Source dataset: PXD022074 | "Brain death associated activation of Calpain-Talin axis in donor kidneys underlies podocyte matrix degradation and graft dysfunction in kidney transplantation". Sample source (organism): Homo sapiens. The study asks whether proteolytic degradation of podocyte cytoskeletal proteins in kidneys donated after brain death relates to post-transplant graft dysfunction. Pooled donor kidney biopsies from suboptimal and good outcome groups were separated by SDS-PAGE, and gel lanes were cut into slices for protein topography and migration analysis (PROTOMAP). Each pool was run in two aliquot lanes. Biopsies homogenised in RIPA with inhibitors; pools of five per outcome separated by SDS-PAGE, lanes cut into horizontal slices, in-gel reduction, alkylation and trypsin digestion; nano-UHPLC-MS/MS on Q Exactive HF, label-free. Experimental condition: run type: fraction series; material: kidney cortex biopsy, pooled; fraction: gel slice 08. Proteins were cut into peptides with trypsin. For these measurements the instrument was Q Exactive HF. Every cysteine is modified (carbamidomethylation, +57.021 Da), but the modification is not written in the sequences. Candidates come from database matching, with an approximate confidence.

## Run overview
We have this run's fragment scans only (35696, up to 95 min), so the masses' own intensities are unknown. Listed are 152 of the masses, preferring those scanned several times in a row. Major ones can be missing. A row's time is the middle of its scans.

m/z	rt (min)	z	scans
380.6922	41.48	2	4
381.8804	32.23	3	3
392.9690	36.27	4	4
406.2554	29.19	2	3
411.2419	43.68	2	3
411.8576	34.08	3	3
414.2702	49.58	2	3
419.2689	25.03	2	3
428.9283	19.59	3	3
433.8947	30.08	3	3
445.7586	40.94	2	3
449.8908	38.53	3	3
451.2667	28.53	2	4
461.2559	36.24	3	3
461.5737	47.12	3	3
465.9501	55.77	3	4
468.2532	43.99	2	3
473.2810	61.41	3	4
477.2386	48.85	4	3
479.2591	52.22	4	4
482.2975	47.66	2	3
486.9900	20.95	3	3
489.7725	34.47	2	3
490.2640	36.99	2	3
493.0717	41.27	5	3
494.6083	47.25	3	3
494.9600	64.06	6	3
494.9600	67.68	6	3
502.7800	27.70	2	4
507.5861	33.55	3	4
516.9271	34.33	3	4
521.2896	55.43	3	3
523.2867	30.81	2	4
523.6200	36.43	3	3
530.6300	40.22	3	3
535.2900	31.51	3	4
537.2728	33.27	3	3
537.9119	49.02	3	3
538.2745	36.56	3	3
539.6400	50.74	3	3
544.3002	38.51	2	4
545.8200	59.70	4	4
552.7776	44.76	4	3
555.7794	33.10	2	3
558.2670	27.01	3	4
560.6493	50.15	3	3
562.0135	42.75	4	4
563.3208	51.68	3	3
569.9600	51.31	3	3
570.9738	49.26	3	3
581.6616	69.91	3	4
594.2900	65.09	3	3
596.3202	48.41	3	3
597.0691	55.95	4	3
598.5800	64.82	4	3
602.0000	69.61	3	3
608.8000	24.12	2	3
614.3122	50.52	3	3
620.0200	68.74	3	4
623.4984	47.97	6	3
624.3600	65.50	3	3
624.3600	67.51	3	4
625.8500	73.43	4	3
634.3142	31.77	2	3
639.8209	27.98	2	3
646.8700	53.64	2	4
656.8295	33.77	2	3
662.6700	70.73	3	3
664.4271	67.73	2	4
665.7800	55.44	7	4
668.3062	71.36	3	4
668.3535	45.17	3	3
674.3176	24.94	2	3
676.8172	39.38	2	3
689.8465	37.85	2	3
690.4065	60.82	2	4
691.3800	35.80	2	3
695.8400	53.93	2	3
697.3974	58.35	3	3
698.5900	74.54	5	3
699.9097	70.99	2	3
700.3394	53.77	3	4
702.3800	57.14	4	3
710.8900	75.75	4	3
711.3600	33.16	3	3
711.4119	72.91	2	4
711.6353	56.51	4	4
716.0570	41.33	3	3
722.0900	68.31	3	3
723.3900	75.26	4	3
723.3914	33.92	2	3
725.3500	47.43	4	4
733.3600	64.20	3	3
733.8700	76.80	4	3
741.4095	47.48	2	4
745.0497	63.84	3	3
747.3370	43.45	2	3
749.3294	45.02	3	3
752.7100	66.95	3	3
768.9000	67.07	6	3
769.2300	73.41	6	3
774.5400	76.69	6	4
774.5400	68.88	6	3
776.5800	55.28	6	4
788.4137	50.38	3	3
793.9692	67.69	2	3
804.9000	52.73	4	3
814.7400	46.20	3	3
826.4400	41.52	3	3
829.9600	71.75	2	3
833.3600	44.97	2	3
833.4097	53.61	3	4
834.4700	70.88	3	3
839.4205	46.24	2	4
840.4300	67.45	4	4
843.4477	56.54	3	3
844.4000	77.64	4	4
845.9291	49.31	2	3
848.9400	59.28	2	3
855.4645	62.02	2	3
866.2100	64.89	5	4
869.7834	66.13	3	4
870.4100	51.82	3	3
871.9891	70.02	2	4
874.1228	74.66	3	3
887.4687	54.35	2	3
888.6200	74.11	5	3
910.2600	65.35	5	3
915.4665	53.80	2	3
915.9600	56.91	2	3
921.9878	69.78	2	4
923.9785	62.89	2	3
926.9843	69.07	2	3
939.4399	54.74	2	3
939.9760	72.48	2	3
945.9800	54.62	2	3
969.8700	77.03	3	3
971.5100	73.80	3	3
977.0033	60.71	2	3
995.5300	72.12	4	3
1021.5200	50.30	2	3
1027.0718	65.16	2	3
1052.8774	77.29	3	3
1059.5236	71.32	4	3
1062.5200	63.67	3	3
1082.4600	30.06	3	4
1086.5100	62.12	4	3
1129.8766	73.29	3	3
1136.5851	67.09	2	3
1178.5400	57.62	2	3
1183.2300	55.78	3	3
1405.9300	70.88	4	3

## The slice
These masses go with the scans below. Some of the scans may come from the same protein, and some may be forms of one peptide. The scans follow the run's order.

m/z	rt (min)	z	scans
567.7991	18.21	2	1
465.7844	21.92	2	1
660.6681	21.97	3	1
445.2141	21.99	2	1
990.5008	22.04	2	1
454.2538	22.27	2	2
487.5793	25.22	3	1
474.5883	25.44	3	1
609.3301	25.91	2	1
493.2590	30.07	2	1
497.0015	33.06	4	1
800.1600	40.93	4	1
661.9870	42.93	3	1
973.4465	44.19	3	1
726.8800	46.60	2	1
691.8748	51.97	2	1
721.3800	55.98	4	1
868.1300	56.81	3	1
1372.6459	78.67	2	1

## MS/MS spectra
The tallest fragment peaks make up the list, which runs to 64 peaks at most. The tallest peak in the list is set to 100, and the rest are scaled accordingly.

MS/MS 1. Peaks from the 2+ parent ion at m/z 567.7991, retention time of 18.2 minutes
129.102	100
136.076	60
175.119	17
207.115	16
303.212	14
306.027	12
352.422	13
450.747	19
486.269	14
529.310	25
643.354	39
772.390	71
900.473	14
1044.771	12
Annotation: 175.119 y1 +R, 303.212 y2 +K, 529.310 y4 +PE, 643.354 y5 +N, 772.390 y6 +E, 900.473 y7 +K, 450.747 y7 2+, 486.269 y8 2+ +A, 207.115 a2, 136.076 imm. Y
Suggested sequence: YAKENPEKR (prob. 0.99)

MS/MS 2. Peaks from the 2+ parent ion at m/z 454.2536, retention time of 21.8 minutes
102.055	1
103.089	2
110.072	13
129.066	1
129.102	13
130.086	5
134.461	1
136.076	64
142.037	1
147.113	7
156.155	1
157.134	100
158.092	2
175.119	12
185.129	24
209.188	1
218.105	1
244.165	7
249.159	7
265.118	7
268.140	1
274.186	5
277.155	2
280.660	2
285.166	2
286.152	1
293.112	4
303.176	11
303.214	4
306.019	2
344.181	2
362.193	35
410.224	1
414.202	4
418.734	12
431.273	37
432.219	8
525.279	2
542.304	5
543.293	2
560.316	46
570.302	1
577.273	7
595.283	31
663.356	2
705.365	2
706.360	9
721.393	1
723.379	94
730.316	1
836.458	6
Annotation: 147.113 y1 +K, 303.214 y2 +R, 431.273 y3 +Q, 560.316 y4 +E, 280.660 y4 2+, 723.379 y5 +Y, 362.193 y5 2+, 836.458 y6 +L, 418.734 y6 2+, 185.129 b2 +AL, 129.102 y1-H2O, 130.086 y1-NH3, 542.304 y4-H2O, 543.293 y4-NH3, 705.365 y5-H2O, 410.224 y6-NH3 2+, 157.134 a2, 249.159 int(LY-CO), 265.118 int(YE-CO), 277.155 int(LY), 285.166 int(QR), 293.112 int(YE), 577.273 int(YEQR), 102.055 imm. E, 136.076 imm. Y
Suggested sequence: ALYEQRK (prob. 0.99)

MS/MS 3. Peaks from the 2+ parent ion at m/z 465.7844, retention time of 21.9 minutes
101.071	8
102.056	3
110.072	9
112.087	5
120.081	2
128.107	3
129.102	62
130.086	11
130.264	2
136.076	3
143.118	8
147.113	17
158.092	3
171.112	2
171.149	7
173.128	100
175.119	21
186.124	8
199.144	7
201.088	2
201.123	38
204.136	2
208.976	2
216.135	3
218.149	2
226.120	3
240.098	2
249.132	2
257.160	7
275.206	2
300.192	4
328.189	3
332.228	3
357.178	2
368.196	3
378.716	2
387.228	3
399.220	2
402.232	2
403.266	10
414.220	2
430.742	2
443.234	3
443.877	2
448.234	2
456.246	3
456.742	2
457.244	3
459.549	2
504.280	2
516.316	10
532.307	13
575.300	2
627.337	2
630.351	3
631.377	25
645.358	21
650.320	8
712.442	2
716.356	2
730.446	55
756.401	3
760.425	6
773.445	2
Annotation: 147.113 y1 +K, 275.206 y2 +K, 332.228 y3 +G, 403.266 y4 +A, 532.307 y5 +E, 631.377 y6 +V, 730.446 y7 +V, 201.123 b2 +TV, 300.192 b3 +V, 129.102 y1-H2O, 130.086 y1-NH3, 712.442 y7-H2O, 173.128 a2, 171.149 int(VV-CO), 186.124 int(GK), 199.144 int(VV), 201.088 int(EA), 257.160 int(AGK), 328.189 int(VVE), 357.178 int(VEAG), 102.056 imm. E
Suggested sequence: TVVVEAGKK (prob. 0.99)

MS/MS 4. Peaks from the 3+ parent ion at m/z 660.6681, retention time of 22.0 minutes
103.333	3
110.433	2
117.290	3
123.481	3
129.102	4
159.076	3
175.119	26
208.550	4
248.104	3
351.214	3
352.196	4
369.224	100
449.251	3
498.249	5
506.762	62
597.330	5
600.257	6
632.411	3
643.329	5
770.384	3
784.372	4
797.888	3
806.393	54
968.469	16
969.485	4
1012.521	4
Annotation: 175.119 y1 +R, 369.224 y3 +PP, 968.469 y10, 449.251 b7 2+, 1012.521 b8 +D, 506.762 b8 2+, 806.393 b15 2+, 351.214 y3-H2O, 352.196 y3-NH3, 498.249 b8-NH3 2+, 797.888 b15-NH3 2+, 159.076 int(TG)
Suggested sequence: TRRPKEEDPATGTGDPPR (prob. 0.60); else something unlisted (prob. 0.40)

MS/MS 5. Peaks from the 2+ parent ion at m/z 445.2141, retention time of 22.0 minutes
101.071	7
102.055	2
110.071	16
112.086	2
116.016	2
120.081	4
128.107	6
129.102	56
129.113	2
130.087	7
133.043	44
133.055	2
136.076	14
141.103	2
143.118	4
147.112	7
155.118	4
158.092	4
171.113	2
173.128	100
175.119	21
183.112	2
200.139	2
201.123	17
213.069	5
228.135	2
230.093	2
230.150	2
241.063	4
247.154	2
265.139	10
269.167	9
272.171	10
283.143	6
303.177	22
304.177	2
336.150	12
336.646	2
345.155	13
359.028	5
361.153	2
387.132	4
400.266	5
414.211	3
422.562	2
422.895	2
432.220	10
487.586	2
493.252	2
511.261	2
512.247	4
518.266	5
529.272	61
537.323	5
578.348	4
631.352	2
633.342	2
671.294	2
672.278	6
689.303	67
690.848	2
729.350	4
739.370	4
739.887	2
Annotation: 175.119 y1 +R, 303.177 y3 +GA, 432.220 y4 +E, 529.272 y5 +P, 265.139 y5 2+, 689.303 y6 +C, 345.155 y6 2+, 201.123 b2 +TV, 361.153 b3 +C, 158.092 y1-NH3, 414.211 y4-H2O, 511.261 y5-H2O, 512.247 y5-NH3, 671.294 y6-H2O, 672.278 y6-NH3, 336.150 y6-H2O 2+, 336.646 y6-NH3 2+, 183.112 b2-H2O, 173.128 a2, 387.132 int(CPE), 102.055 imm. E, 112.086 imm. R-NH3, 129.113 imm. R, 133.043 imm. C(cam)
Suggested sequence: TVCPEGAR (prob. 0.99)

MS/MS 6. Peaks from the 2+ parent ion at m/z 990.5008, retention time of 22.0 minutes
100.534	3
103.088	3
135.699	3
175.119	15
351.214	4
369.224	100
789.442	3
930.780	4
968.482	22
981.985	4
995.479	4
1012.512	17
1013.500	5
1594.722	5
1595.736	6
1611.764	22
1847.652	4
Annotation: 175.119 y1 +R, 369.224 y3 +PP, 968.482 y10, 1012.512 b8, 1611.764 b15, 351.214 y3-H2O, 995.479 b8-NH3, 1594.722 b15-NH3, 981.985 precursor-NH3 2+, 1595.736 b15-NH3 isotope
Suggested sequence: TRRPKEEDPATGTGDPPR (prob. 0.60); else something unlisted (prob. 0.40)

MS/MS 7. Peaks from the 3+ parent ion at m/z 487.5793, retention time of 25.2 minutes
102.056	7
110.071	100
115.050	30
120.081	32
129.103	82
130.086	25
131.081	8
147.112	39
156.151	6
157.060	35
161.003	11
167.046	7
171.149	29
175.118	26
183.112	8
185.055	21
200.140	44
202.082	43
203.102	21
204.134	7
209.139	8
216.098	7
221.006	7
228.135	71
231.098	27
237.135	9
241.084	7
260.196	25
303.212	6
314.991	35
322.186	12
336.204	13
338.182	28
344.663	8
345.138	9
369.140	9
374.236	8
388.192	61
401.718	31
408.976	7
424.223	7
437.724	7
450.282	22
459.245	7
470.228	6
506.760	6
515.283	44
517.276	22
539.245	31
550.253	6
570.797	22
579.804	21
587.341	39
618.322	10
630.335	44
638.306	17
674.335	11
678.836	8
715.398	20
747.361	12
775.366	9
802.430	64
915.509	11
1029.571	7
Annotation: 147.112 y1 +K, 303.212 y2 +R, 450.282 y3 +F, 587.341 y4 +H, 715.398 y5 +Q, 802.430 y6 +S, 401.718 y6 2+, 915.509 y7 +L, 515.283 y8 2+ +N, 579.804 y9 2+ +E, 202.082 b2 +SN, 129.103 y1-H2O, 130.086 y1-NH3, 570.797 y9-H2O 2+, 678.836 y11-NH3 2+, 185.055 b2-NH3, 200.140 int(NL-CO), 203.102 int(TE-CO), 216.098 int(NT), 228.135 int(NL), 231.098 int(TE), 345.138 int(NTE), 102.056 imm. E, 110.071 imm. H, 120.081 imm. F
Suggested sequence: SNTENLSQHFRK (prob. 0.99)

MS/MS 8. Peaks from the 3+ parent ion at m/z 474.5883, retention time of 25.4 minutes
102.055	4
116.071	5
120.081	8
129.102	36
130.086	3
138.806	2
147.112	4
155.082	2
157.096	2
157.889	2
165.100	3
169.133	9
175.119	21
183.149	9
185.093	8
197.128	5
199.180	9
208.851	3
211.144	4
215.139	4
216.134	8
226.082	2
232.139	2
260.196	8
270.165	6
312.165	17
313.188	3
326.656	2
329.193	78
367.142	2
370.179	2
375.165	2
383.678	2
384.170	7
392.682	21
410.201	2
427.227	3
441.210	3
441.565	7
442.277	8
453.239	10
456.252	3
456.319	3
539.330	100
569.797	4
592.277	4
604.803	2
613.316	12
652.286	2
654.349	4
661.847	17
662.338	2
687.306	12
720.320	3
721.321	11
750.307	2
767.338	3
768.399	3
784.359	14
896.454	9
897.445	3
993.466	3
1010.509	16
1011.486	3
Annotation: 175.119 y1 +R, 232.139 y2 +G, 329.193 y3 +P, 165.100 y3 2+, 442.277 y4 +L, 539.330 y5 +P, 270.165 y5 2+, 896.454 y8 +QND, 1010.509 y9 +N, 569.797 y10 2+ +K, 613.316 y11 2+ +S, 661.847 y12 2+ +P, 441.565 y12 3+, 197.128 b2 +VP, 654.349 b6, 768.399 b7 +N, 312.165 y3-NH3, 993.466 y9-NH3, 604.803 y11-NH3 2+, 169.133 a2, 155.082 int(PG), 157.096 int(PS-CO), 183.149 int(PL-CO), 185.093 int(PS), 211.144 int(PL), 216.134 int(SK), 313.188 int(PSK), 427.227 int(PSKN)
Suggested sequence: VPSKNQNDPLPGR (prob. 0.99)

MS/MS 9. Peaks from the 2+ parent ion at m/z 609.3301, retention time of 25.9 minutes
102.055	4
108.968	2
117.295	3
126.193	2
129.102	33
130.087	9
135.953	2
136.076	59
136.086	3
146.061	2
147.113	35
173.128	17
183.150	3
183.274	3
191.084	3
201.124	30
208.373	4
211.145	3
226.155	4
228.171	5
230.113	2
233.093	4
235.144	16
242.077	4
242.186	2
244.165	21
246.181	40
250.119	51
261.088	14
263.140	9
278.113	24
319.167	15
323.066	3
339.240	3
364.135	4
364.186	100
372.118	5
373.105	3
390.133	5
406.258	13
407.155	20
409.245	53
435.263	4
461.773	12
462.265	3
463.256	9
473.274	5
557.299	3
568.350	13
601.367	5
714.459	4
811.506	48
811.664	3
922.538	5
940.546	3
Annotation: 147.113 y1 +K, 244.165 y2 +P, 473.274 y4 +TQ, 601.367 y5 +K, 714.459 y6 +L, 811.506 y7 +P, 406.258 y7 2+, 940.546 y8 +E, 278.113 b2 +NY, 407.155 b3 +E, 129.102 y1-H2O, 130.087 y1-NH3, 226.155 y2-H2O, 922.538 y8-H2O, 461.773 y8-H2O 2+, 462.265 y8-NH3 2+, 261.088 b2-NH3, 390.133 b3-NH3, 364.186 b6-H2O 2+, 250.119 a2, 183.150 int(PL-CO), 211.145 int(PL), 230.113 int(TQ), 242.186 int(LK), 339.240 int(PLK), 568.350 int(PLKTQ), 102.055 imm. E, 136.076 imm. Y
Suggested sequence: NYEPLKTQPK (prob. 0.99)

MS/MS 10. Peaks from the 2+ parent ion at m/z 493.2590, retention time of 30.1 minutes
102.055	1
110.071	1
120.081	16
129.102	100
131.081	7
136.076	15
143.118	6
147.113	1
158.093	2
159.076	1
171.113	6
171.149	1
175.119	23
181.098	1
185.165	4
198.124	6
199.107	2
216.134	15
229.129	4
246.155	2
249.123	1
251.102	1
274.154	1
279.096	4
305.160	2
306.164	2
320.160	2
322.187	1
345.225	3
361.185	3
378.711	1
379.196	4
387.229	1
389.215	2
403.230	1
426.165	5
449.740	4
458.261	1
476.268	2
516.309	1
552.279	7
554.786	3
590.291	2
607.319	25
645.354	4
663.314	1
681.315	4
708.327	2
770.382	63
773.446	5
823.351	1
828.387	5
Annotation: 175.119 y1 +R, 246.155 y2 +A, 345.225 y3 +V, 607.319 y5 +DF, 770.382 y6 +Y, 449.740 y7 2+ +K, 216.134 b2 +SK, 379.196 b3 +Y, 158.093 y1-NH3, 229.129 y2-NH3, 590.291 y5-NH3, 198.124 b2-H2O, 199.107 b2-NH3, 361.185 b3-H2O, 143.118 int(VA-CO), 171.113 int(VA), 251.102 int(YD-CO), 279.096 int(YD), 426.165 int(YDF), 120.081 imm. F, 136.076 imm. Y
Suggested sequence: SKYDFVAR (prob. 0.99)

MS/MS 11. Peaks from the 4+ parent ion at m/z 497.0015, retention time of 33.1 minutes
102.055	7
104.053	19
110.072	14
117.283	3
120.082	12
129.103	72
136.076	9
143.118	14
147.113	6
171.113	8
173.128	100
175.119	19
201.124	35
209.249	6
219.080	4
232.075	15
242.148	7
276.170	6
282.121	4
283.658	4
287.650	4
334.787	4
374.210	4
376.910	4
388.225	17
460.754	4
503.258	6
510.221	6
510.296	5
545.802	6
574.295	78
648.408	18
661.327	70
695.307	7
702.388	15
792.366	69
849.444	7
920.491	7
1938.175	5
Annotation: 175.119 y1 +R, 574.295 y5, 287.650 y5 2+, 702.388 y6 +K, 849.444 y7 +F, 920.491 y8 +A, 460.754 y8 2+, 545.802 y10 2+ +AV, 282.121 b3 +GSH, 510.221 b5 +LD, 695.307 b7 +QG, 242.148 int(AAV), 102.055 imm. E, 110.072 imm. H, 120.082 imm. F
Suggested sequence: GSHLDQGEAAVAFKPTSNR (prob. 0.99)

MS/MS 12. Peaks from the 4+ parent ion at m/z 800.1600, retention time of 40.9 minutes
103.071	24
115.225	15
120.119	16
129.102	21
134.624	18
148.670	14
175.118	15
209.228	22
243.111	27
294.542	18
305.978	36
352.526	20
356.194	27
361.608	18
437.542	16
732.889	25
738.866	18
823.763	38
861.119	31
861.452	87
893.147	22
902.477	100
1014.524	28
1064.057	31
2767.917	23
Annotation: 175.118 y1 +R, 732.889 y13 2+, 902.477 y16 2+ +PNQ, 1014.524 y18 2+ +SH, 1064.057 y19 2+ +V, 861.119 y23 3+, 356.194 int(QIN), 861.452 y23 3+ isotope
Suggested sequence: GSSGPTQINQVVSHPNQPLTITAHDDRGIR as its M+2 isotope (prob. 0.25); else GSSGPTQIN(+0.98)QVVSHPNQPLTITAHDDRGIR as its M+1 isotope (prob. 0.20); else GSSGPTQ(+0.98)INQVVSHPNQPLTITAHDDRGIR as its M+1 isotope (prob. 0.05); else something unlisted (prob. 0.50)
The 1 Da shift has two readings: isotope or deamidation.

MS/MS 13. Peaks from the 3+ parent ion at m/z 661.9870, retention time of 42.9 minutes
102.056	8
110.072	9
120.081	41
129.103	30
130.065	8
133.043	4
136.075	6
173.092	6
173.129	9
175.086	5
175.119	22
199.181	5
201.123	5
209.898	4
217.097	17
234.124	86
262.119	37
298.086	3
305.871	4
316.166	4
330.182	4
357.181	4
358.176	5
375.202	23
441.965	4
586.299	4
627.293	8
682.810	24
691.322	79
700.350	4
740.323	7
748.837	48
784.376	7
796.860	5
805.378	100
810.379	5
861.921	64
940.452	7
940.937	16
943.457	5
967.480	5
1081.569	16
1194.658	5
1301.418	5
Annotation: 175.119 y1 +R, 627.293 y10 2+, 691.322 y11 2+ +Q, 748.837 y12 2+ +D, 805.378 y13 2+ +L, 861.921 y14 2+ +I, 262.119 b2 +NF, 375.202 b3 +I, 586.299 y5-NH3, 700.350 y6-NH3, 682.810 y11-NH3 2+, 740.323 y12-NH3 2+, 796.860 y13-NH3 2+, 358.176 b3-NH3, 234.124 a2, 120.081 imm. F, 133.043 imm. C(cam), 136.075 imm. Y
Suggested sequence: NFILDQCNVYNSGQRR (prob. 0.90)

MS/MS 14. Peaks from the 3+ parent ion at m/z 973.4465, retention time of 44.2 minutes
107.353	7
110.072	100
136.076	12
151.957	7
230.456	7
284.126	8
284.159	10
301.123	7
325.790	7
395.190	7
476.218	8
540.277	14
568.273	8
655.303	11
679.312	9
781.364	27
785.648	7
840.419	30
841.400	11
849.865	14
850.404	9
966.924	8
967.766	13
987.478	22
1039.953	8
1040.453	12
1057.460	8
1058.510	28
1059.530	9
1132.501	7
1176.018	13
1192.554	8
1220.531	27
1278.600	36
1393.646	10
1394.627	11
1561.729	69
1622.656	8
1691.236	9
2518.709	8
Annotation: 840.419 y7, 987.478 y8 +F, 1058.510 y9 +A, 1278.600 y11 +GY, 1393.646 y12 +D, 1561.729 y14 +PA, 781.364 y14 2+, 1132.501 y20 2+, 1176.018 y21 2+ +S, 568.273 b5, 655.303 b6 +S, 841.400 b8 +SV, 1057.460 b10 +SE, 1220.531 b11 +Y, 679.312 b12 2+ +H, 1039.953 b19 2+, 1394.627 y25-NH3 2+, 284.159 b3-H2O, 540.277 a5, 967.766 precursor-NH3 3+, 110.072 imm. H, 136.076 imm. Y, 1040.453 b19 2+ isotope
Suggested sequence: LSTEHSSVSEYHPADGYAFSSNIYTR (prob. 0.90)

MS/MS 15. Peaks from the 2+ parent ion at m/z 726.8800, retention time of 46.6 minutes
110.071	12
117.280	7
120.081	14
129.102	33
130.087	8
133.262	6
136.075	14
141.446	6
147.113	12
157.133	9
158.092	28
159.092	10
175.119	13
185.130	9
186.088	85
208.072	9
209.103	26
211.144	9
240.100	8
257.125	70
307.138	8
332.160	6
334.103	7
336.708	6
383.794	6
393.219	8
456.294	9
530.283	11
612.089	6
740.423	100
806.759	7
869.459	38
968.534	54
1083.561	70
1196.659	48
Annotation: 175.119 y1 +R, 530.283 y4 +HAF, 740.423 y6 +PI, 869.459 y7 +E, 968.534 y8 +V, 1083.561 y9 +D, 186.088 b2 +NA, 257.125 b3 +A, 240.100 b3-NH3, 158.092 a2, 157.133 int(AL-CO), 185.130 int(AL), 209.103 int(HA), 211.144 int(PI), 110.071 imm. H, 120.081 imm. F
Suggested sequence: NAALDVEPIHAFR (prob. 0.90)

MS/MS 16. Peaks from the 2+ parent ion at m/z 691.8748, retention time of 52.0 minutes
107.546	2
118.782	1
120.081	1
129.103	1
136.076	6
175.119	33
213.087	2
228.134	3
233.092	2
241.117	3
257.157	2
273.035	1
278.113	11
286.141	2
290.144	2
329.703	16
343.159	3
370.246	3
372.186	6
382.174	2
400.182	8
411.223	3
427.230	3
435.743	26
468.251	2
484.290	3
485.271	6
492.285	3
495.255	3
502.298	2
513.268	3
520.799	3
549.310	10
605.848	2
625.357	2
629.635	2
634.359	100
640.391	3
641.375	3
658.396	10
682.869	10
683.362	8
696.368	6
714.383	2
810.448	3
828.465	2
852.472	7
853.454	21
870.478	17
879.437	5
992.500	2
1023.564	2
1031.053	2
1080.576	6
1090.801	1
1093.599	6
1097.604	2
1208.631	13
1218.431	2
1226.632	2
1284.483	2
Annotation: 175.119 y1 +R, 290.144 y2 +D, 658.396 y5 +IVR, 870.478 y7 +PD, 435.743 y7 2+, 492.285 y8 2+ +L, 520.799 y9 2+ +G, 1097.604 y10 +G, 549.310 y10 2+, 605.848 y11 2+ +L, 634.359 y12 2+ +G, 286.141 b3 +DGL, 343.159 b4 +G, 400.182 b5 +G, 513.268 b6 +L, 1093.599 b11, 1208.631 b12 +D, 640.391 y5-H2O, 641.375 y5-NH3, 852.472 y7-H2O, 853.454 y7-NH3, 427.230 y7-NH3 2+, 1023.564 y9-NH3, 1080.576 y10-NH3, 625.357 y12-H2O 2+, 382.174 b5-H2O, 495.255 b6-H2O, 372.186 a5, 485.271 a6, 682.869 precursor-H2O 2+, 683.362 precursor-NH3 2+, 213.087 int(PD), 228.134 int(GLG), 484.290 int(DIVR), 696.368 int(PDIVRD)
Suggested sequence: DGLGGLPDIVRDR (prob. 0.99)

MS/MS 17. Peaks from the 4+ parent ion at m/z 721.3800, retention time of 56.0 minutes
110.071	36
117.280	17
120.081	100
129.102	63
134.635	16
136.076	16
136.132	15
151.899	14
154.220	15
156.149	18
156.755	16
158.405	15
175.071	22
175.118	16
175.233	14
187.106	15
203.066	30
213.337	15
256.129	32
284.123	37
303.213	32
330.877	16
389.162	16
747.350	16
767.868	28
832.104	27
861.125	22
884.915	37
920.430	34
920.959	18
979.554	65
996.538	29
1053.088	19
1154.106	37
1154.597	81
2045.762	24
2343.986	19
Annotation: 303.213 y2 +RK, 979.554 y8, 996.538 y16 2+, 1053.088 y17 2+ +I, 1154.106 y19 2+ +SD, 203.066 b2 +DS, 389.162 b4 +VS, 129.102 y1-H2O, 284.123 b3-H2O, 175.071 a2, 187.106 int(SV), 110.071 imm. H, 120.081 imm. F, 136.076 imm. Y
Suggested sequence: DSVSSVSDISQYRVEHLTTFVLDRK as its M+1 isotope (prob. 0.90)

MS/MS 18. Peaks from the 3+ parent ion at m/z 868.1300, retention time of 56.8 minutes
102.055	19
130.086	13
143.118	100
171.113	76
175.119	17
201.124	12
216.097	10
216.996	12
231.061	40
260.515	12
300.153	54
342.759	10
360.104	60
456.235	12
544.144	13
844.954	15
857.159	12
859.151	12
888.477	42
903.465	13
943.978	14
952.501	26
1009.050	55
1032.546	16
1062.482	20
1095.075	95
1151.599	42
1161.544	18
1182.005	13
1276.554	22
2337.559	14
Annotation: 175.119 y1 +R, 844.954 y14 2+, 888.477 y15 2+ +S, 952.501 y16 2+ +Q, 1009.050 y17 2+ +I, 1095.075 y19 2+ +GD, 1151.599 y20 2+ +L, 171.113 b2 +GI, 300.153 b3 +E, 943.978 y16-NH3 2+, 143.118 a2, 201.124 int(SI), 216.097 int(QS), 102.055 imm. E
Suggested sequence: GIELGDIQSSIESIKQTQEEIKR as its M+1 isotope (prob. 0.90)

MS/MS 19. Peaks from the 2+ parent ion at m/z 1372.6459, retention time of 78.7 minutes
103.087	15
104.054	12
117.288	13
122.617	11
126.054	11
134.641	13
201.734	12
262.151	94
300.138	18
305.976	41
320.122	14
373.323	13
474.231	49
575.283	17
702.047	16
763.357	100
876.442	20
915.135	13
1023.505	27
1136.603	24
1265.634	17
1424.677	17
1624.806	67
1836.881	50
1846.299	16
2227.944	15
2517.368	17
Annotation: 262.151 y2 +SR, 474.231 y4 +PD, 575.283 y5 +T, 763.357 y7 +ST, 876.442 y8 +I, 1023.505 y9 +F, 1136.603 y10 +L, 1265.634 y11 +E, 1624.806 y14 +PYV, 1836.881 y16 +PD, 320.122 int(FGD), 104.054 imm. M
Suggested sequence: GAFGDMLDTPDPYVELFISTTPDSR (prob. 0.90)

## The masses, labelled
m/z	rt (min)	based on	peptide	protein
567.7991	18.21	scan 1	YAKENPEKR	HNRNPUL2
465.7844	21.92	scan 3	TVVVEAGKK	TOX4
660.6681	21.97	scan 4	TRRPKEEDPATGTGDPPR (uncertain)	USP5, if the peptide is right
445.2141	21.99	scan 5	TVCPEGAR	EPS8
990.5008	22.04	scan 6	TRRPKEEDPATGTGDPPR (uncertain)	USP5, if the peptide is right
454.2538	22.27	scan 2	ALYEQRK	EPS8
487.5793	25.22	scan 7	SNTENLSQHFRK	LIMA1
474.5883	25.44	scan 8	VPSKNQNDPLPGR	CSDE1
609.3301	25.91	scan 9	NYEPLKTQPK	EPS8
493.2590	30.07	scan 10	SKYDFVAR	EPS8
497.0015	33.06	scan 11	GSHLDQGEAAVAFKPTSNR	EPS8
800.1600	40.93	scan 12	GSSGPTQINQVVSHPNQPLTITAHDDRGIR as its M+2 isotope (only a guess)	STRN4, if the peptide is right
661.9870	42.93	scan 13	NFILDQCNVYNSGQRR	HNRNPUL2
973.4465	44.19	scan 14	LSTEHSSVSEYHPADGYAFSSNIYTR	EPS8
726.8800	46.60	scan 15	NAALDVEPIHAFR	STRN4
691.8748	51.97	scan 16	DGLGGLPDIVRDR	USP5
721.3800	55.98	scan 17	DSVSSVSDISQYRVEHLTTFVLDRK as its M+1 isotope	EPS8
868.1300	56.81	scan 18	GIELGDIQSSIESIKQTQEEIKR as its M+1 isotope	OSBPL8
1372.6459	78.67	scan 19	GAFGDMLDTPDPYVELFISTTPDSR	PLA2G4A

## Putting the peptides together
- Scans 1 and 13: 2 peptides of Heterogeneous nuclear ribonucleoprotein U-like protein 2 (HNRNPUL2, Q1KMD3). These scans cover residues 472-480 and 532-547 of its 747 residues.
- Scans 2, 5, 9, 10, 11, 14 and 17: 7 peptides of Epidermal growth factor receptor kinase substrate 8 (EPS8, Q12929). These scans cover residues 43-49, 54-78, 475-519, 524-533, 538-545 and 765-772 of its 822 residues.